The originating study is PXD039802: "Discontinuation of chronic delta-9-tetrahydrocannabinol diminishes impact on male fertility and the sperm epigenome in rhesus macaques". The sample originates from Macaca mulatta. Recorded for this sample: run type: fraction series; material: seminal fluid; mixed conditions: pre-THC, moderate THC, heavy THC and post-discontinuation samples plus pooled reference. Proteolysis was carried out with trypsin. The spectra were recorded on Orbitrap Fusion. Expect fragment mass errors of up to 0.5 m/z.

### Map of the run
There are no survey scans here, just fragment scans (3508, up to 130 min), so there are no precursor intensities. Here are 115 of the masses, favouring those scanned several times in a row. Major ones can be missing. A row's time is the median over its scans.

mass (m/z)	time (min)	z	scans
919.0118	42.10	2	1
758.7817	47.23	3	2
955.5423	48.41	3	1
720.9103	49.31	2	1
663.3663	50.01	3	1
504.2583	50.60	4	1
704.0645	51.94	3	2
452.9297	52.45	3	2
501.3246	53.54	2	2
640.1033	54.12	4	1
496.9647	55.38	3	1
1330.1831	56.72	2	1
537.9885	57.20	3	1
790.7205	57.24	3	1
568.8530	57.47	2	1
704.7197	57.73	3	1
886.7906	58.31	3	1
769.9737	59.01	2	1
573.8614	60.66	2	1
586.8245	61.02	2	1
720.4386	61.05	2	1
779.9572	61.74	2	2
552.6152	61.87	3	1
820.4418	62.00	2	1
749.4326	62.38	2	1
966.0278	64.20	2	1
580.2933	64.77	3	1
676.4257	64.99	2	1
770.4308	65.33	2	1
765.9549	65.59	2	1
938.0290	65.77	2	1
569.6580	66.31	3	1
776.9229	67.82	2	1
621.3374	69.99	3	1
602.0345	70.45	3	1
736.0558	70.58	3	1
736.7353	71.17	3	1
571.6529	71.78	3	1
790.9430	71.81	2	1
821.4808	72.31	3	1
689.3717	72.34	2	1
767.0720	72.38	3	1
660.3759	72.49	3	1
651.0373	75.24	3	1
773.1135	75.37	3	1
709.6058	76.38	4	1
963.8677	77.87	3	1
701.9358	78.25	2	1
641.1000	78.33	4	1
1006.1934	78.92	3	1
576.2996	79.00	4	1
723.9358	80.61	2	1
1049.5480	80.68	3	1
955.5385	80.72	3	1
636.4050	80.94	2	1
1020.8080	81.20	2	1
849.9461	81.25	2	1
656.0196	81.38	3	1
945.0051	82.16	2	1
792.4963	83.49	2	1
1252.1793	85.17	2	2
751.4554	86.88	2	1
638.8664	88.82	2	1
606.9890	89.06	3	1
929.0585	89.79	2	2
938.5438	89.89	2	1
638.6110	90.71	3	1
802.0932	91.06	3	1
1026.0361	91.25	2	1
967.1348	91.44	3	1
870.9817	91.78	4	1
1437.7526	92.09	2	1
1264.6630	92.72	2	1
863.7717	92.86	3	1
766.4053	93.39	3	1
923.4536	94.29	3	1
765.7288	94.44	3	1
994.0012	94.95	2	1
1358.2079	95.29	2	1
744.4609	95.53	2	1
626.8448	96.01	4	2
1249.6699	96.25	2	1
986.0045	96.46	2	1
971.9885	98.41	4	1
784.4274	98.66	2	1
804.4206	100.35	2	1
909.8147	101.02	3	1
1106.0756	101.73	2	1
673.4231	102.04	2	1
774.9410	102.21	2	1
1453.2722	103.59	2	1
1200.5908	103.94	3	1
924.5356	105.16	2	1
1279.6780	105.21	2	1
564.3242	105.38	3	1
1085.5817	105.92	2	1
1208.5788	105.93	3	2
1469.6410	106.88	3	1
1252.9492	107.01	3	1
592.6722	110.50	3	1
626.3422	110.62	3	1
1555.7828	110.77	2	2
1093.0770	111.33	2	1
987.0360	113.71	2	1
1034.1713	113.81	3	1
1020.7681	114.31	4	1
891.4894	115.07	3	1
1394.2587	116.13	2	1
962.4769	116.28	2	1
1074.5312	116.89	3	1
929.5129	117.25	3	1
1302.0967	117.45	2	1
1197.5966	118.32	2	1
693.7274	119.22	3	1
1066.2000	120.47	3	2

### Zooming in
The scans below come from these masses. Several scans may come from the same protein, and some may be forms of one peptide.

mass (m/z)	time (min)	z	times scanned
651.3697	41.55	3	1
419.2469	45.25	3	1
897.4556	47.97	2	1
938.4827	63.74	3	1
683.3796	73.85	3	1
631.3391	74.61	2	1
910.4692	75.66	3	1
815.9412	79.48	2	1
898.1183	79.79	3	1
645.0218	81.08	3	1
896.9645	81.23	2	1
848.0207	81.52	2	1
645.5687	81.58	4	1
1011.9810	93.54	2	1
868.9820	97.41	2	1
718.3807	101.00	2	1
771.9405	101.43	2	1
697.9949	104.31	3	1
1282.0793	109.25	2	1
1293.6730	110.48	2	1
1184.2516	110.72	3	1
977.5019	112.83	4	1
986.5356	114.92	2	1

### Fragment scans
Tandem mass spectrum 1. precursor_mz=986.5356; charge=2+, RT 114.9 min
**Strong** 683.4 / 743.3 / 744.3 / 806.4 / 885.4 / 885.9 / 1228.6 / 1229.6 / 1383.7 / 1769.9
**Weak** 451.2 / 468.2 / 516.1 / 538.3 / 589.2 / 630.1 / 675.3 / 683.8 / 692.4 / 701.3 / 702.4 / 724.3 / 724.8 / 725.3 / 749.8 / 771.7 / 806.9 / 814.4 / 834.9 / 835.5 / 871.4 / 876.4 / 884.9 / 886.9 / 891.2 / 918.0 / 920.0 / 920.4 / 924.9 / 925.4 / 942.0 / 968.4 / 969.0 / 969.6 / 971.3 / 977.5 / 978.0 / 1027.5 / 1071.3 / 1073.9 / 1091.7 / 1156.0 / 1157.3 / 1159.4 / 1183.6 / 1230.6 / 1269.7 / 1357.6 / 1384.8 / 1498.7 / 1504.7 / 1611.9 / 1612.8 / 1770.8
Peptide call: (+304.21)-YPLYTQITVDIGTPS, probable, 90%
Protein: Beta-1,4-galactosyltransferase (B4GALT1, F6WPI5)
Peaks accounted for: 589.2 y(6), 1504.7 y(14), 468.2 b(1), 1183.6 b(7), 1383.7 b(9), 1498.7 b(10), 1611.9 b(11), 1769.9 b(13), 977.5 parent-H2O^2, 1384.8 b(9) M+1, 1612.8 b(11) M+1, 1770.8 b(13) M+1

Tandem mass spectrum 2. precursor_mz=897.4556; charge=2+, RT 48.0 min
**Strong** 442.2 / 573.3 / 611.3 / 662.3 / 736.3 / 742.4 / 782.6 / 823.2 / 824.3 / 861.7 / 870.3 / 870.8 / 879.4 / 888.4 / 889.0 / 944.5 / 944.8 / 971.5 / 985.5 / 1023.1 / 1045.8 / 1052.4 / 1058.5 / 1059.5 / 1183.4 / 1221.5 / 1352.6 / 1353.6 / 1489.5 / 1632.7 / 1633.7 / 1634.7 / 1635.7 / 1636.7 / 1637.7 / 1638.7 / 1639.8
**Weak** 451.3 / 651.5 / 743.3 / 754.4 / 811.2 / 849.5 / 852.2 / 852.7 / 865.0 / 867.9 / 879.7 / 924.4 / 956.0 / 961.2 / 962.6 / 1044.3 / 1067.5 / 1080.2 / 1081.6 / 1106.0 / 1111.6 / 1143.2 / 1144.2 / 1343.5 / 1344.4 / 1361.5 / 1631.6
Peptide call: (+304.21)-HMYSTQMC(+57.02)K(+304.21), confident, 99%
Protein: Prostate and testis expressed 4 (PATE4, G7NCX6)
Peaks accounted for: 451.3 y(1), 611.3 y(2), 742.4 y(3), 870.3 y(4), 971.5 y(5), 1058.5 y(6), 1221.5 y(7), 1352.6 y(8), 442.2 b(1), 573.3 b(2), 736.3 b(3), 823.2 b(4), 924.4 b(5), 1052.4 b(6), 1183.4 b(7), 1343.5 b(8), 888.4 parent-H2O^2, 743.3 y(3) M+1, 1059.5 y(6) M+1, 1353.6 y(8) M+1

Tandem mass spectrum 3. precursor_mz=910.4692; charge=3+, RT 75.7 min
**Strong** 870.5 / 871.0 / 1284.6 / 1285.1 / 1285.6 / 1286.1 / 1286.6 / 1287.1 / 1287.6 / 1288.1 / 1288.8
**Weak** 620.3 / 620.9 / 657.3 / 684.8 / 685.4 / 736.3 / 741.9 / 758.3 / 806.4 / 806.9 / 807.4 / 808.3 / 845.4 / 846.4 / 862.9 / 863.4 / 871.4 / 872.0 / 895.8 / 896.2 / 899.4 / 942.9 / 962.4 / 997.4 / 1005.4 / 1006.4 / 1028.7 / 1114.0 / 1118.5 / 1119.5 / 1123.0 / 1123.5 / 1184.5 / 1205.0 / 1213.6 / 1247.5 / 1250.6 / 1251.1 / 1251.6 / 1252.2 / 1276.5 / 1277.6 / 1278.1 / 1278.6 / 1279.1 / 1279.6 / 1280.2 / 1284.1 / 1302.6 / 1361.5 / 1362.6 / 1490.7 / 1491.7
Peptide call: (+304.21)-GTC(+57.02)IAK(+304.21)ENELC(+57.02)STTAYFR, confident, 99%
Protein: Prostate and testis expressed 4 (PATE4, G7NCX6)
Peaks accounted for: 657.3 y(5), 758.3 y(6), 845.4 y(7), 1005.4 y(8), 1118.5 y(9), 1247.5 y(10), 1361.5 y(11), 1490.7 y(12), 997.4 y(14)^2, 1184.5 y(17)^2, 736.3 b(4), 620.3 b(6)^2, 684.8 b(7)^2, 741.9 b(8)^2, 806.4 b(9)^2, 863.4 b(10)^2, 942.9 b(11)^2, 1123.0 b(15)^2, 1278.1 b(17)^2, 846.4 y(7) M+1, 1006.4 y(8) M+1, 1119.5 y(9) M+1, 1362.6 y(11) M+1, 1491.7 y(12) M+1

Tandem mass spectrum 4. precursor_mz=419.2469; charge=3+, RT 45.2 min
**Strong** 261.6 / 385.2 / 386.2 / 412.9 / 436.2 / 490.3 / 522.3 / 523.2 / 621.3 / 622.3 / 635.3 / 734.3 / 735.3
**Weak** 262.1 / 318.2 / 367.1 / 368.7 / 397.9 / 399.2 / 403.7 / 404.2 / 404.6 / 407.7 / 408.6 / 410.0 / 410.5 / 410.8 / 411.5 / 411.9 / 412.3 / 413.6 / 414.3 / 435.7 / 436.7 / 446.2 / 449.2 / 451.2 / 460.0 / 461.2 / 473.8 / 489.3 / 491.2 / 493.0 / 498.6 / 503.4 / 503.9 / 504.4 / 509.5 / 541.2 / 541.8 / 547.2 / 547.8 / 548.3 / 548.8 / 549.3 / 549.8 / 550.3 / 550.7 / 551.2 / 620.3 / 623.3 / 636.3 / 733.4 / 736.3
Peptide call: (+304.21)-NAMIHPLR, confident, 98%
Protein: Sialate O-acetylesterase (EGK_07044, G7NCV8)
Peaks accounted for: 385.2 y(3), 522.3 y(4), 261.6 y(4)^2, 635.3 y(5), 318.2 y(5)^2, 490.3 b(2), 621.3 b(3), 734.3 b(4), 436.2 b(5)^2, 541.2 b(7)^2, 413.6 parent-H2O^3, 386.2 y(3) M+1, 491.2 b(2) M+1, 523.2 y(4) M+1, 622.3 b(3) M+1, 636.3 y(5) M+1, 735.3 b(4) M+1

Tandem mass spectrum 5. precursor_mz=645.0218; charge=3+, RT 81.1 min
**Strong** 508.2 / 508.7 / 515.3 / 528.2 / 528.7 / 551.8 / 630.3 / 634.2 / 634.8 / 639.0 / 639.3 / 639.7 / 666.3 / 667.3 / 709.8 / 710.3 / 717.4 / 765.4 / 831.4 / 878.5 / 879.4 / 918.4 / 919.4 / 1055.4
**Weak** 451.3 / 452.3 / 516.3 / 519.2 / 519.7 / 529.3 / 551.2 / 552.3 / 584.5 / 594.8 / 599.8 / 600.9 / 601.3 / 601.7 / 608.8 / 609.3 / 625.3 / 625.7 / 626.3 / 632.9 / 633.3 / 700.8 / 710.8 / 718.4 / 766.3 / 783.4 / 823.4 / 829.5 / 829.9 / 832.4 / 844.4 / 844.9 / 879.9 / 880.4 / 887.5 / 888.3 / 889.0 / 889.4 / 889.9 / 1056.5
Peptide call: (+304.21)-FVDVIHSNSN(+0.98)GLGIR, probable, 90%
Protein: Lipase I (LIPI, A0A1D5QVU5)
Peaks accounted for: 515.3 y(5), 630.3 y(6), 717.4 y(7), 831.4 y(8), 918.4 y(9), 1055.4 y(10), 528.2 y(10)^2, 634.2 y(12)^2, 452.3 b(1), 551.2 b(2), 666.3 b(3), 765.4 b(4), 878.5 b(5), 508.2 b(6)^2, 551.8 b(7)^2, 608.8 b(8)^2, 709.8 b(10)^2, 823.4 b(13)^2, 879.9 b(14)^2, 639.0 parent-H2O^3, 516.3 y(5) M+1, 667.3 b(3) M+1, 718.4 y(7) M+1, 766.3 b(4) M+1, 832.4 y(8) M+1, 879.4 b(5) M+1, 919.4 y(9) M+1, 1056.5 y(10) M+1

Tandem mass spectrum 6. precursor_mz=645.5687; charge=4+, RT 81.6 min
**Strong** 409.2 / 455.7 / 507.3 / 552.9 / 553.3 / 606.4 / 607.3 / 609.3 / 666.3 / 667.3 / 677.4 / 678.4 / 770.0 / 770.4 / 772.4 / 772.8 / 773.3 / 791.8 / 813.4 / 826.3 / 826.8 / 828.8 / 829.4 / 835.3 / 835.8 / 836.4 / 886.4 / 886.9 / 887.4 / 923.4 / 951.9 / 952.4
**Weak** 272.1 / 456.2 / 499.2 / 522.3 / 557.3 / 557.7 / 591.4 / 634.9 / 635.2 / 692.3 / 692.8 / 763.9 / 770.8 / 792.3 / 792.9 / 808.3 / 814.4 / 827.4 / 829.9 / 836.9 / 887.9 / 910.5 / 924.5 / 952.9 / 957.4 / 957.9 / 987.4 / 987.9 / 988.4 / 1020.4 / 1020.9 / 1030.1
Peptide call: (+304.21)-MAVAMDLC(+57.02)DRDSPFGSIHPR, confident, 99%
Protein: Sialate O-acetylesterase (EGK_07044, G7NCV8)
Peaks accounted for: 272.1 y(2), 409.2 y(3), 522.3 y(4), 609.3 y(5), 666.3 y(6), 813.4 y(7), 910.5 y(8), 499.2 y(9)^2, 557.3 y(10)^2, 692.3 y(12)^2, 772.4 y(13)^2, 829.4 y(14)^2, 886.9 y(15)^2, 952.4 y(16)^2, 987.4 y(17)^2, 507.3 b(2), 606.4 b(3), 677.4 b(4), 808.3 b(5), 923.4 b(6), 791.8 b(11)^2, 835.3 b(12)^2, 957.4 b(14)^2, 635.2 y(16)^3 or y(11)^2, 607.3 b(3) M+1, 667.3 y(6) M+1, 678.4 b(4) M+1, 814.4 y(7) M+1, 924.5 b(6) M+1

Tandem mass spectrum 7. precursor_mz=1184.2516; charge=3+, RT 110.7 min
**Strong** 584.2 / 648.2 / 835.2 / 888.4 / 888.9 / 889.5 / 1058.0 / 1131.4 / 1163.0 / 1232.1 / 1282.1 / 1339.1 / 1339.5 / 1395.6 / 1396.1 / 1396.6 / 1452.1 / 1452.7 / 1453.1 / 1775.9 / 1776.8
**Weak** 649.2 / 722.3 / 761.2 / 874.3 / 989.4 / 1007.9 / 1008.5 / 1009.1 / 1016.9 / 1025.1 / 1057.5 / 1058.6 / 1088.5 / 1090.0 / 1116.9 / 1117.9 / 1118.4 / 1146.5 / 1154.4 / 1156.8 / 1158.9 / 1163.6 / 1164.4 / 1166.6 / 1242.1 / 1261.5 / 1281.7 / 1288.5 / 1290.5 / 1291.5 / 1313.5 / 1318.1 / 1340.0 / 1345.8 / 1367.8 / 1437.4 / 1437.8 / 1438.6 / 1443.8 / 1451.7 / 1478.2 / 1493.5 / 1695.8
Peptide call: (+304.21)-EALK(+304.21)DYDYTC(+57.02)FVFSDVDLIPM(+15.99)NDR, probable, 90%
Protein: Beta-1,4-galactosyltransferase (B4GALT1, F6WPI5)
Peaks accounted for: 648.2 y(5), 761.2 y(6), 874.3 y(7), 989.4 y(8), 1088.5 y(9), 1290.5 y(11), 1437.8 y(12), 1443.8 b(7), 722.3 b(7)^2, 1007.9 b(11)^2, 1058.0 b(12)^2, 1131.4 b(13)^2, 1232.1 b(15)^2, 1282.1 b(16)^2, 1339.1 b(17)^2, 1395.6 b(18)^2, 1452.7 b(19)^2, 649.2 y(5) M+1, 1291.5 y(11) M+1

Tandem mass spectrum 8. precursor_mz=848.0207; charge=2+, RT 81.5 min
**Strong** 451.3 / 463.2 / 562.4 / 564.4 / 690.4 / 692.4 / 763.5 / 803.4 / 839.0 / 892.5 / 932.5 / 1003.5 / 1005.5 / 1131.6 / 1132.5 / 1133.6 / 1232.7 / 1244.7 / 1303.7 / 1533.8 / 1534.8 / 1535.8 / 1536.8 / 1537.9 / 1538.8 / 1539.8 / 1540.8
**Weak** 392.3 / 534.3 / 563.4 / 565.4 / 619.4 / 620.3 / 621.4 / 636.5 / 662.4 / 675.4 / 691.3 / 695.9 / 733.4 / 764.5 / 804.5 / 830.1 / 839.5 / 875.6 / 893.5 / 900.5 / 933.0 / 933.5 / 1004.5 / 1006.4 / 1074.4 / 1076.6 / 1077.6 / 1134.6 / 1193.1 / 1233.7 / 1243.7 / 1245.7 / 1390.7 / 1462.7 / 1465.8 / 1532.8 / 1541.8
Peptide call: (+304.21)-SAVGALEAQLK(+304.21), confident, 99%
Protein: Cathepsin K (CTSS, F7B4I9)
Peaks accounted for: 451.3 y(1), 564.4 y(2), 692.4 y(3), 763.5 y(4), 892.5 y(5), 1005.5 y(6), 1076.6 y(7), 1133.6 y(8), 1232.7 y(9), 1303.7 y(10), 392.3 b(1), 463.2 b(2), 562.4 b(3), 619.4 b(4), 690.4 b(5), 803.4 b(6), 932.5 b(7), 1003.5 b(8), 1131.6 b(9), 1244.7 b(10), 675.4 y(3)-NH3, 534.3 a(3), 662.4 a(5), 839.0 parent-H2O^2, 563.4 b(3) M+1, 565.4 y(2) M+1, 691.3 b(5) M+1, 764.5 y(4) M+1, 804.5 b(6) M+1, 893.5 y(5) M+1, 1004.5 b(8) M+1, 1006.4 y(6) M+1, 1077.6 y(7) M+1, 1132.5 b(9) M+1, 1134.6 y(8) M+1, 1233.7 y(9) M+1, 1245.7 b(10) M+1

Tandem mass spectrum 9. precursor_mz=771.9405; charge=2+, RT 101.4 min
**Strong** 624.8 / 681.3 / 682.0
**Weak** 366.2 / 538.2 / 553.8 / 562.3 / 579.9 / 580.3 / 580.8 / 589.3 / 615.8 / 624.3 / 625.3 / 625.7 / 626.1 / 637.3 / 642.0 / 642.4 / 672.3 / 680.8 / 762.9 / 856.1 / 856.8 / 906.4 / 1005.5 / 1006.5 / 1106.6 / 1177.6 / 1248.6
Peptide call: (+304.21)-SGLSSGLVTAALY, probable, 90%
Protein: Biotinidase (BTD, A0A1D5Q9Y5)
Peaks accounted for: 366.2 y(3), 538.2 y(5), 562.3 b(3), 906.4 b(7), 1005.5 b(8), 1106.6 b(9), 1177.6 b(10), 1248.6 b(11), 762.9 parent-H2O^2, 1006.5 b(8) M+1

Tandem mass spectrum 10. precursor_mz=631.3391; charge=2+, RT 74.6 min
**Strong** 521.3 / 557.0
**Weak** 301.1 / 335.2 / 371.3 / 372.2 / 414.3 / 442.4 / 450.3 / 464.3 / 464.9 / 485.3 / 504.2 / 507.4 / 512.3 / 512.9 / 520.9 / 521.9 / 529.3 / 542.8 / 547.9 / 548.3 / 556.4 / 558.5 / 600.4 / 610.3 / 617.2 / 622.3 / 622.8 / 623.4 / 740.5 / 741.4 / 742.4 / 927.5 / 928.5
Peptide call: (+304.21)-HSVLWNAM, confident, 99%
Protein: Sialate O-acetylesterase (EGK_07044, G7NCV8)
Peaks accounted for: 521.3 y(4), 442.4 b(1), 529.3 b(2), 741.4 b(4), 371.3 b(4)^2, 927.5 b(5), 464.3 b(5)^2, 557.0 b(7)^2, 610.3 b(3)-H2O, 600.4 a(3), 622.3 parent-H2O^2, 742.4 b(4) M+1, 928.5 b(5) M+1

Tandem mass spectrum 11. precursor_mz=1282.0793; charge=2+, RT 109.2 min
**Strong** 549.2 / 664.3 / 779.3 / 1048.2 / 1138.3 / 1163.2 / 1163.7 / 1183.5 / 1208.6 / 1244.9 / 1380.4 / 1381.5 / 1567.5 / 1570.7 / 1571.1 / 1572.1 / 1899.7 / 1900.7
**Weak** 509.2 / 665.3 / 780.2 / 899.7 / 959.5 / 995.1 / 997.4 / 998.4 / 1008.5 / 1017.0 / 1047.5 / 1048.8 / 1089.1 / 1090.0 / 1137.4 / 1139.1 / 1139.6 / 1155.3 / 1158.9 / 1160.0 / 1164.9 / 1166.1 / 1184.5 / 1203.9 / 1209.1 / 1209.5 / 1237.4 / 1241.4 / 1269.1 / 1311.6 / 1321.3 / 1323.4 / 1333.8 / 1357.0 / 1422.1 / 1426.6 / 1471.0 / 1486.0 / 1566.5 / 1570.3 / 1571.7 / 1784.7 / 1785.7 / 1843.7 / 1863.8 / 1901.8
Peptide call: (+304.21)-GFPNNYWGWGGEDDDIFNR, confident, 99%
Protein: Beta-1,4-galactosyltransferase (B4GALT1, F6WPI5)
Peaks accounted for: 549.2 y(4), 664.3 y(5), 779.3 y(6), 1137.4 y(10), 1323.4 y(11), 1380.4 y(12), 1566.5 y(13), 1843.7 y(15), 509.2 b(2), 997.4 b(6), 1183.5 b(7), 1426.6 b(9), 1784.7 b(13), 1899.7 b(14), 665.3 y(5) M+1, 780.2 y(6) M+1, 998.4 b(6) M+1, 1184.5 b(7) M+1, 1381.5 y(12) M+1, 1900.7 b(14) M+1

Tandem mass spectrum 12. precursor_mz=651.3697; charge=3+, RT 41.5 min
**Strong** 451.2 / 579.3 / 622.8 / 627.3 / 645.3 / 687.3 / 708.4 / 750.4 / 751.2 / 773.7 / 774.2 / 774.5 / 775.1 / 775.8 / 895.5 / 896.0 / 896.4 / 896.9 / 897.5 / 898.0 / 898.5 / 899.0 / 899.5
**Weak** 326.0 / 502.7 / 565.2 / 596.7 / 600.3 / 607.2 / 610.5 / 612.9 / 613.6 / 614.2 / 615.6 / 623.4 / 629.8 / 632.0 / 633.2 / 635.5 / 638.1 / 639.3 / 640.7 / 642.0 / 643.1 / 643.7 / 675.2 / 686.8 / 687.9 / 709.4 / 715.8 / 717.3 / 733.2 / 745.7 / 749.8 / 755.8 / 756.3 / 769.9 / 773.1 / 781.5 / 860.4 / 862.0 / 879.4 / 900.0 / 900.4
Peptide call: (+304.21)-K(+304.21)MSSSDEGAK(+304.21), probable, 95%
Protein: Sialidase-1 (NEU1, H9Z9A1)
Peaks accounted for: 451.2 y(1), 579.3 y(3), 708.4 y(4), 622.8 b(6)^2, 687.3 b(7)^2, 715.8 b(8)^2, 751.2 b(9)^2, 709.4 y(4) M+1

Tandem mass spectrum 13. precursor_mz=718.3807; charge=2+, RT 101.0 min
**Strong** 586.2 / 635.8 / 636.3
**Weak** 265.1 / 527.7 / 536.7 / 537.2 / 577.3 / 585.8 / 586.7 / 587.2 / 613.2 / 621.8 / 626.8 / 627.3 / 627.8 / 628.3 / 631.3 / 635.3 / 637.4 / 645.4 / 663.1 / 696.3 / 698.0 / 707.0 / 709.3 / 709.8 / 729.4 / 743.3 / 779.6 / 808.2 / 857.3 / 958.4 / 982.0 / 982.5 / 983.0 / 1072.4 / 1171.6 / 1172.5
Peptide call: (+304.21)-YQFNTNVVF, probable, 90%
Protein: Biotinidase (BTD, A0A1D5Q9Y5)
Peaks accounted for: 265.1 y(2), 958.4 b(5), 1072.4 b(6), 1171.6 b(7), 709.3 parent-H2O^2, 1172.5 b(7) M+1

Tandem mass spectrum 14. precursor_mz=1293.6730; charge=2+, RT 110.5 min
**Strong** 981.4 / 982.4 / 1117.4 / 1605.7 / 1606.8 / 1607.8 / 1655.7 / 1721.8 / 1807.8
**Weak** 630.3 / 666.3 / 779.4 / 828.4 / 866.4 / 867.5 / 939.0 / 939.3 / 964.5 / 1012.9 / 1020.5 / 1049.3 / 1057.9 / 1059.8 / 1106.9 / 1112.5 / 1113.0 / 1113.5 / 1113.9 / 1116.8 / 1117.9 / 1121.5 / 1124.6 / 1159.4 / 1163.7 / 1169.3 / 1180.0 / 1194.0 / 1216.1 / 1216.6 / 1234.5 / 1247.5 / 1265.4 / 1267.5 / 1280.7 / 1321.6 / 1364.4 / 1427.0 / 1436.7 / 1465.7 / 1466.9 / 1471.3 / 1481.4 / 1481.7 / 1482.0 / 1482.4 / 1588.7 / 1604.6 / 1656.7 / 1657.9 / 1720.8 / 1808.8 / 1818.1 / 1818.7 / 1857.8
Peptide call: (+304.21)-ETMLSDGLNSLTYQVLDVQR, confident, 99%
Protein: Beta-1,4-galactosyltransferase (B4GALT1, F6WPI5)
Peaks accounted for: 630.3 y(5), 1020.5 y(8), 1121.5 y(9), 1234.5 y(10), 1321.6 y(11), 1605.7 y(14), 1720.8 y(15), 1807.8 y(16), 666.3 b(3), 779.4 b(4), 866.4 b(5), 981.4 b(6), 1465.7 b(11), 1857.8 b(14), 1216.6 y(10)-H2O, 1588.7 y(14)-NH3, 1247.5 b(9)-H2O, 982.4 b(6) M+1, 1606.8 y(14) M+1, 1721.8 y(15) M+1, 1808.8 y(16) M+1

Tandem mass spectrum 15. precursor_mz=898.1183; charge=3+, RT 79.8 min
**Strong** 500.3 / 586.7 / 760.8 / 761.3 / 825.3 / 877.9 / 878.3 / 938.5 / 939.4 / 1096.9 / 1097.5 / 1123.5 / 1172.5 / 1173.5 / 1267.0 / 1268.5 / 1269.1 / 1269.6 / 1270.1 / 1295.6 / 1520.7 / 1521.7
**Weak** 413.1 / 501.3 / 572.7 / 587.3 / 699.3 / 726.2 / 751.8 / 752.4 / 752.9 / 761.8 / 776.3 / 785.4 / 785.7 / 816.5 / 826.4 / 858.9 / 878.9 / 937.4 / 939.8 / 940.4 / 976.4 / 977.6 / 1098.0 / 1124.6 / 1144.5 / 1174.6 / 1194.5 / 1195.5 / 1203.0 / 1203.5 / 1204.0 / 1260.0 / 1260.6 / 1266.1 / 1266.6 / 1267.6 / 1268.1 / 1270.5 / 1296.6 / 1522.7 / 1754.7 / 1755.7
Peptide call: (+304.21)-C(+57.02)TC(+57.02)VLPHPQTAFC(+57.02)NSDLVIR, confident, 99%
Protein: Metalloproteinase inhibitor 1 (TIMP1, Q95KL9)
Peaks accounted for: 500.3 y(4), 816.5 y(7), 976.4 y(8), 1123.5 y(9), 1295.6 y(11), 1520.7 y(13), 761.3 y(13)^2, 878.3 y(15)^2, 726.2 b(3), 825.3 b(4), 413.1 b(4)^2, 938.5 b(5), 1172.5 b(7), 586.7 b(7)^2, 699.3 b(9)^2, 785.4 b(11)^2, 858.9 b(12)^2, 1097.5 b(16)^2, 1203.5 b(18)^2, 1260.0 b(19)^2, 751.8 y(13)-H2O^2, 776.3 b(11)-H2O^2, 501.3 y(4) M+1, 826.4 b(4) M+1, 939.4 b(5) M+1, 977.6 y(8) M+1, 1124.6 y(9) M+1, 1173.5 b(7) M+1, 1296.6 y(11) M+1, 1521.7 y(13) M+1

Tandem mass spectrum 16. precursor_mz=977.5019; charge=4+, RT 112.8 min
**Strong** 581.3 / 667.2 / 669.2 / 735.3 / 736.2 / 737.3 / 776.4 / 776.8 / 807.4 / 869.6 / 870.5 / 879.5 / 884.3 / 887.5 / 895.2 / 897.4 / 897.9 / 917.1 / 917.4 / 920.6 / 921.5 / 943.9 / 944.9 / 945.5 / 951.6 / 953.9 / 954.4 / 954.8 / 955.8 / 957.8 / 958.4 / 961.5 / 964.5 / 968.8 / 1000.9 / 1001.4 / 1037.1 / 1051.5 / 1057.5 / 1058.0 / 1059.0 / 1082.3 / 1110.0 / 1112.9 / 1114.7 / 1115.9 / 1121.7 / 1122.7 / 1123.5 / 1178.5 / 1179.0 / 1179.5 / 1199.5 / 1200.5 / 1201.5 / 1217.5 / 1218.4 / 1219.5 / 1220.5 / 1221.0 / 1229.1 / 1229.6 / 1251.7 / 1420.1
Peptide call: (+304.21)-YLPEIMNDGLTNQINNPEVDVDITRPDTFIR, probable, 90%
Protein: Glypican 6 (GPC6, A0A1D5Q5G4)
Peaks accounted for: 667.2 y(11)^2, 943.9 y(16)^2, 1000.9 y(17)^2, 1057.5 y(18)^2, 1121.7 y(19)^2, 1178.5 y(20)^2, 1229.1 y(21)^2, 581.3 b(2), 807.4 b(4), 920.6 b(5), 1051.5 b(6), 921.5 b(5) M+1

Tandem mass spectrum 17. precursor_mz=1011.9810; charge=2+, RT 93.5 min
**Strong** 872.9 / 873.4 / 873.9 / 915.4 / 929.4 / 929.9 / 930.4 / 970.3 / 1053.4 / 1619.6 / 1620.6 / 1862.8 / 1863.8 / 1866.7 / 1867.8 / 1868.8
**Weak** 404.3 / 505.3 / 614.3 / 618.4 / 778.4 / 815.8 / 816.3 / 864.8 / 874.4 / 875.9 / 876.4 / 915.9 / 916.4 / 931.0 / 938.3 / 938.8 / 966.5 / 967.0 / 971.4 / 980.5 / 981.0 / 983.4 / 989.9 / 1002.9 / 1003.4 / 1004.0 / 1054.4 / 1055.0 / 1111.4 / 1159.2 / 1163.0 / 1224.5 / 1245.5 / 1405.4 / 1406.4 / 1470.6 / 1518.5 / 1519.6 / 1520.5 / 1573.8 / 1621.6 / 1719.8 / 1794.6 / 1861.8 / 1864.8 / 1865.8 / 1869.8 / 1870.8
Peptide call: (+304.21)-VTLC(+57.02)C(+57.02)DRNFC(+57.02)NIF, confident, 99%
Protein: Prostate and testis expressed 4 (PATE4, G7NCX6)
Peaks accounted for: 970.3 y(7), 1245.5 y(9), 1405.4 y(10), 1518.5 y(11), 1619.6 y(12), 404.3 b(1), 505.3 b(2), 618.4 b(3), 778.4 b(4), 938.3 b(5), 1053.4 b(6), 1470.6 b(9), 815.8 b(10)^2, 873.4 b(11)^2, 929.9 b(12)^2, 614.3 y(9)-H2O^2, 1002.9 parent-H2O^2, 1004.0 parent-NH3^2, 971.4 y(7) M+1, 1054.4 b(6) M+1, 1406.4 y(10) M+1, 1620.6 y(12) M+1

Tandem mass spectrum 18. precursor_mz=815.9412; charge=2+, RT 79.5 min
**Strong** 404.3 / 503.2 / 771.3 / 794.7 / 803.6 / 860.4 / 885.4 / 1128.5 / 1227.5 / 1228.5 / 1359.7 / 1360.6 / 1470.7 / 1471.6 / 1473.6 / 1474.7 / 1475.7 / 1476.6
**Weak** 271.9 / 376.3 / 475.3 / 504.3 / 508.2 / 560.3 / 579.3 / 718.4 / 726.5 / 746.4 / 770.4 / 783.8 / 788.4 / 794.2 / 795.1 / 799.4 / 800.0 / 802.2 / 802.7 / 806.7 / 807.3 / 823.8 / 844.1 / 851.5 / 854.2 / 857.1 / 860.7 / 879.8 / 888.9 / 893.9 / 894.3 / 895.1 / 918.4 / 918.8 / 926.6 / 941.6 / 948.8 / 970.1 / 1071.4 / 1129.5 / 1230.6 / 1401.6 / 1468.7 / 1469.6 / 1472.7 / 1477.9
Peptide call: (+304.21)-VVGWNPC(+57.02)LEPR, confident, 99%
Protein: Biotinidase (BTD, A0A1D5Q9Y5)
Peaks accounted for: 771.3 y(6), 885.4 y(7), 1071.4 y(8), 1128.5 y(9), 1227.5 y(10), 404.3 b(1), 503.2 b(2), 560.3 b(3), 746.4 b(4), 860.4 b(5), 1230.6 b(8), 1359.7 b(9), 376.3 a(1), 475.3 a(2), 718.4 a(4), 806.7 parent-H2O^2, 504.3 b(2) M+1, 1129.5 y(9) M+1, 1228.5 y(10) M+1, 1360.6 b(9) M+1

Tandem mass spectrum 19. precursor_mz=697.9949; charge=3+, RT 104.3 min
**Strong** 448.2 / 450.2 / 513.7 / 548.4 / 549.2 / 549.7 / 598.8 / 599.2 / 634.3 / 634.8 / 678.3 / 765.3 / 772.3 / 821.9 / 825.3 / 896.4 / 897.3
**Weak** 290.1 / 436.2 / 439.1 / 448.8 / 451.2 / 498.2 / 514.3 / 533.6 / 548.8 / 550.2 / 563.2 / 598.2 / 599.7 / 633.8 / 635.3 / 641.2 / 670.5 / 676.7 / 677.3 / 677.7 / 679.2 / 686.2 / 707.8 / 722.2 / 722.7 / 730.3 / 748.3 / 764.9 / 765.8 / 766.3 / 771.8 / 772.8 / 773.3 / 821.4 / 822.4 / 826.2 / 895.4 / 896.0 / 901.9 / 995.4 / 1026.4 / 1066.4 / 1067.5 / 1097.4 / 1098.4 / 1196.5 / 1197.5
Peptide call: (+304.21)-MPNTFMAVAM(+15.99)DLC(+57.02)DR, confident, 99%
Protein: Sialate O-acetylesterase (EGK_07044, G7NCV8)
Peaks accounted for: 290.1 y(2), 450.2 y(3), 563.2 y(4), 678.3 y(5), 825.3 y(6), 896.4 y(7), 448.8 y(7)^2, 995.4 y(8), 498.2 y(8)^2, 1066.4 y(9), 533.6 y(9)^2, 599.2 y(10)^2, 436.2 b(1), 748.3 b(4), 895.4 b(5), 1026.4 b(6), 513.7 b(6)^2, 1097.4 b(7), 549.2 b(7)^2, 1196.5 b(8), 598.8 b(8)^2, 634.3 b(9)^2, 707.8 b(10)^2, 765.3 b(11)^2, 821.9 b(12)^2, 901.9 b(13)^2, 730.3 b(4)-H2O, 451.2 y(3) M+1, 679.2 y(5) M+1, 826.2 y(6) M+1, 897.3 y(7) M+1, 1067.5 y(9) M+1, 1098.4 b(7) M+1

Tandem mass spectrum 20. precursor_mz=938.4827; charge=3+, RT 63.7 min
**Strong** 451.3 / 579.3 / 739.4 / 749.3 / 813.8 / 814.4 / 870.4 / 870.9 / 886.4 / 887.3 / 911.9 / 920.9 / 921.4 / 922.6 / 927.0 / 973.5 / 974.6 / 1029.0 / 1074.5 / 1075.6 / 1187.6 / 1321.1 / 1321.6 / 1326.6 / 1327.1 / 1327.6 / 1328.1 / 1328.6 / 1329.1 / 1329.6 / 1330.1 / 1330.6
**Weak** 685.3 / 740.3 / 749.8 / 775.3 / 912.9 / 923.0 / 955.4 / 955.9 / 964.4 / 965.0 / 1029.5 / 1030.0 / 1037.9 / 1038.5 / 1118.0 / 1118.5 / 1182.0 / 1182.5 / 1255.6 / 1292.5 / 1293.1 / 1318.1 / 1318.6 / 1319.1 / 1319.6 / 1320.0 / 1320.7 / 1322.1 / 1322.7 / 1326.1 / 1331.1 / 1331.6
Peptide call: (+304.21)-NNC(+57.02)EK(+304.21)NEELTSFC(+57.02)QK(+304.21), confident, 99%
Protein: Beta-defensin (LOC106999672, F6QUH0)
Peaks accounted for: 451.3 y(1), 579.3 y(2), 739.4 y(3), 886.4 y(4), 973.5 y(5), 1074.5 y(6), 1187.6 y(7), 749.3 b(7)^2, 813.8 b(8)^2, 870.4 b(9)^2, 920.9 b(10)^2, 964.4 b(11)^2, 1038.5 b(12)^2, 1118.5 b(13)^2, 1182.0 b(14)^2, 1029.0 b(12)-H2O^2, 740.3 y(3) M+1, 887.3 y(4) M+1, 974.6 y(5) M+1, 1075.6 y(6) M+1

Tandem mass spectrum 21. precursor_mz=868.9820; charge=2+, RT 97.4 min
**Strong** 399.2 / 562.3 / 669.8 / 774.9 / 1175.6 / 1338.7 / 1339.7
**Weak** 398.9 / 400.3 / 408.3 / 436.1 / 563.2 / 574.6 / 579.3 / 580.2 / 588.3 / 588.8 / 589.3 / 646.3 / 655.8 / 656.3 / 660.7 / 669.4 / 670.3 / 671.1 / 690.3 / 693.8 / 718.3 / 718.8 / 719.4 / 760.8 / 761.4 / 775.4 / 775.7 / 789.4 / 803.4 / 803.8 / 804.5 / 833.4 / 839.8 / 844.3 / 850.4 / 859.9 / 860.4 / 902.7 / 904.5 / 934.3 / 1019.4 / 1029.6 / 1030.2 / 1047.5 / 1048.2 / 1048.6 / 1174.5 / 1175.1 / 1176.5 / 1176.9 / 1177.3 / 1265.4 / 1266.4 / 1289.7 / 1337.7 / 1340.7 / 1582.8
Peptide call: (+304.21)-HLYDTLQYPIGL, confident, 99%
Protein: Sialate O-acetylesterase (EGK_07044, G7NCV8)
Peaks accounted for: 399.2 y(4), 562.3 y(5), 803.4 y(7), 718.3 b(3), 833.4 b(4), 934.3 b(5), 1047.5 b(6), 1175.6 b(7), 588.3 b(7)^2, 1338.7 b(8), 669.8 b(8)^2, 774.9 b(10)^2, 1029.6 b(6)-H2O, 859.9 parent-H2O^2, 400.3 y(4) M+1, 563.2 y(5) M+1, 1176.5 b(7) M+1, 1339.7 b(8) M+1

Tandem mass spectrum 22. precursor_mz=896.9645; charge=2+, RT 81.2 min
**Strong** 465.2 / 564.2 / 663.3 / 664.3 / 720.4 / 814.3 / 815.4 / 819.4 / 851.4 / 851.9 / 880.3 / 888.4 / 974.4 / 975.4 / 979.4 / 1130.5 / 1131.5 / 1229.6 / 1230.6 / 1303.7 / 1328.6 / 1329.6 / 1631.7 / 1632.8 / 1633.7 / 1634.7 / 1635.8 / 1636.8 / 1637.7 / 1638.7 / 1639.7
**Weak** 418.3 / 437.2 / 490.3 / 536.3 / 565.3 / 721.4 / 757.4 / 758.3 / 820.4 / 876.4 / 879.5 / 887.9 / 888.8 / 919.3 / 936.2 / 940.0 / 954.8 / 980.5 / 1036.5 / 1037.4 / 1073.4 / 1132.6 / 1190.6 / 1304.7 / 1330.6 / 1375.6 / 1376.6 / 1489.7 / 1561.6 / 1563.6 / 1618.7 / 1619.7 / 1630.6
Peptide call: (+304.21)-C(+57.02)VVGVC(+57.02)GPGLWER, confident, 99%
Protein: Superoxide dismutase [Cu-Zn] (SOD3, H9FYU6)
Peaks accounted for: 490.3 y(3), 757.4 y(6), 814.3 y(7), 974.4 y(8), 1073.4 y(9), 1130.5 y(10), 1229.6 y(11), 1328.6 y(12), 465.2 b(1), 564.2 b(2), 663.3 b(3), 720.4 b(4), 819.4 b(5), 979.4 b(6), 1036.5 b(7), 1190.6 b(9), 1303.7 b(10), 1489.7 b(11), 1618.7 b(12), 437.2 a(1), 536.3 a(2), 887.9 parent-H2O^2, 565.3 b(2) M+1, 664.3 b(3) M+1, 721.4 b(4) M+1, 820.4 b(5) M+1, 975.4 y(8) M+1, 980.5 b(6) M+1, 1037.4 b(7) M+1, 1131.5 y(10) M+1, 1230.6 y(11) M+1, 1304.7 b(10) M+1, 1619.7 b(12) M+1

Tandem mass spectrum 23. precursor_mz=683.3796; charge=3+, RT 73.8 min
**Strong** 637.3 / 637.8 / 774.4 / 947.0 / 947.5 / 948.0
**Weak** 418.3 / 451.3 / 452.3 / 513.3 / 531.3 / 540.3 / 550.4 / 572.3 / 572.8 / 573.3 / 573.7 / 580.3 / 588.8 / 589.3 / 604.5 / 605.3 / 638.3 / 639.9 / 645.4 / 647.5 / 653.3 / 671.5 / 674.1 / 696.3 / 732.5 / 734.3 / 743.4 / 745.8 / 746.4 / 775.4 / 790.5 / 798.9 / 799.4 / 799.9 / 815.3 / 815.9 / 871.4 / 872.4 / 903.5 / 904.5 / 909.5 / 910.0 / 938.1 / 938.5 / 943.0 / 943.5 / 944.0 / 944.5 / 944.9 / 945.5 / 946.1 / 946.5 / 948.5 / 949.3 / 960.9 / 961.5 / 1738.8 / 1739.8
Peptide call: no peptide assigned

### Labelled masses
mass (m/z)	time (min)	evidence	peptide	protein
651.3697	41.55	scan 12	(+304.21)-K(+304.21)MSSSDEGAK(+304.21)	NEU1
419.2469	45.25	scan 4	(+304.21)-NAMIHPLR	Sialate O-acetylesterase (G7NCV8)
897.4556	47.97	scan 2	(+304.21)-HMYSTQMC(+57.02)K(+304.21)	PATE4
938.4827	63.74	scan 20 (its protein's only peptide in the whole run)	(+304.21)-NNC(+57.02)EK(+304.21)NEELTSFC(+57.02)QK(+304.21)	Beta-defensin (F6QUH0) (rests on one peptide)
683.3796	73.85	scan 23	no label	-
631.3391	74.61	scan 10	(+304.21)-HSVLWNAM	Sialate O-acetylesterase (G7NCV8)
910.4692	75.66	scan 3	(+304.21)-GTC(+57.02)IAK(+304.21)ENELC(+57.02)STTAYFR	PATE4
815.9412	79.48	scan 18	(+304.21)-VVGWNPC(+57.02)LEPR	BTD
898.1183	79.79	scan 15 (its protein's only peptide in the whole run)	(+304.21)-C(+57.02)TC(+57.02)VLPHPQTAFC(+57.02)NSDLVIR	TIMP1 (rests on one peptide)
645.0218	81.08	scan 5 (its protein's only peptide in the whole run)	(+304.21)-FVDVIHSNSN(+0.98)GLGIR	LIPI (rests on one peptide)
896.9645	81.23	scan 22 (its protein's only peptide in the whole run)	(+304.21)-C(+57.02)VVGVC(+57.02)GPGLWER	SOD3 (rests on one peptide)
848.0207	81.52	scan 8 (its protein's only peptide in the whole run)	(+304.21)-SAVGALEAQLK(+304.21)	CTSS (rests on one peptide)
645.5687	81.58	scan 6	(+304.21)-MAVAMDLC(+57.02)DRDSPFGSIHPR	Sialate O-acetylesterase (G7NCV8)
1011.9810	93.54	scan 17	(+304.21)-VTLC(+57.02)C(+57.02)DRNFC(+57.02)NIF	PATE4
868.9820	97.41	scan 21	(+304.21)-HLYDTLQYPIGL	Sialate O-acetylesterase (G7NCV8)
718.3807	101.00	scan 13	(+304.21)-YQFNTNVVF	BTD
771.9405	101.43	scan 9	(+304.21)-SGLSSGLVTAALY	BTD
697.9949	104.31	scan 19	(+304.21)-MPNTFMAVAM(+15.99)DLC(+57.02)DR	Sialate O-acetylesterase (G7NCV8)
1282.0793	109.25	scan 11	(+304.21)-GFPNNYWGWGGEDDDIFNR	B4GALT1
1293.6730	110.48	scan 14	(+304.21)-ETMLSDGLNSLTYQVLDVQR	B4GALT1
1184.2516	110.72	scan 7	(+304.21)-EALK(+304.21)DYDYTC(+57.02)FVFSDVDLIPM(+15.99)NDR	B4GALT1
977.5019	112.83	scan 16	(+304.21)-YLPEIMNDGLTNQINNPEVDVDITRPDTFIR	GPC6
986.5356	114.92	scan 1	(+304.21)-YPLYTQITVDIGTPS	B4GALT1

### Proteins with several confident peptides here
- Scans 1, 7, 11 and 14: 4 peptides of Beta-1,4-galactosyltransferase (B4GALT1, F6WPI5). These scans cover residues 234-257, 302-320 and 364-398 of its 398 residues.
- Scans 2, 3 and 17: 3 peptides of Prostate and testis expressed 4 (PATE4, G7NCX6). These scans cover residues 41-58, 62-70 and 86-98 of its 98 residues.
- Scans 4, 6, 10, 19 and 21: 5 peptides of Sialate O-acetylesterase (EGK_07044, G7NCV8). These scans cover residues 254-265, 306-318 and 407-431 of its 575 residues.
- Scans 9, 13 and 18: 3 peptides of Biotinidase (BTD, A0A1D5Q9Y5). These scans cover residues 167-177, 222-230 and 554-566 of its 573 residues.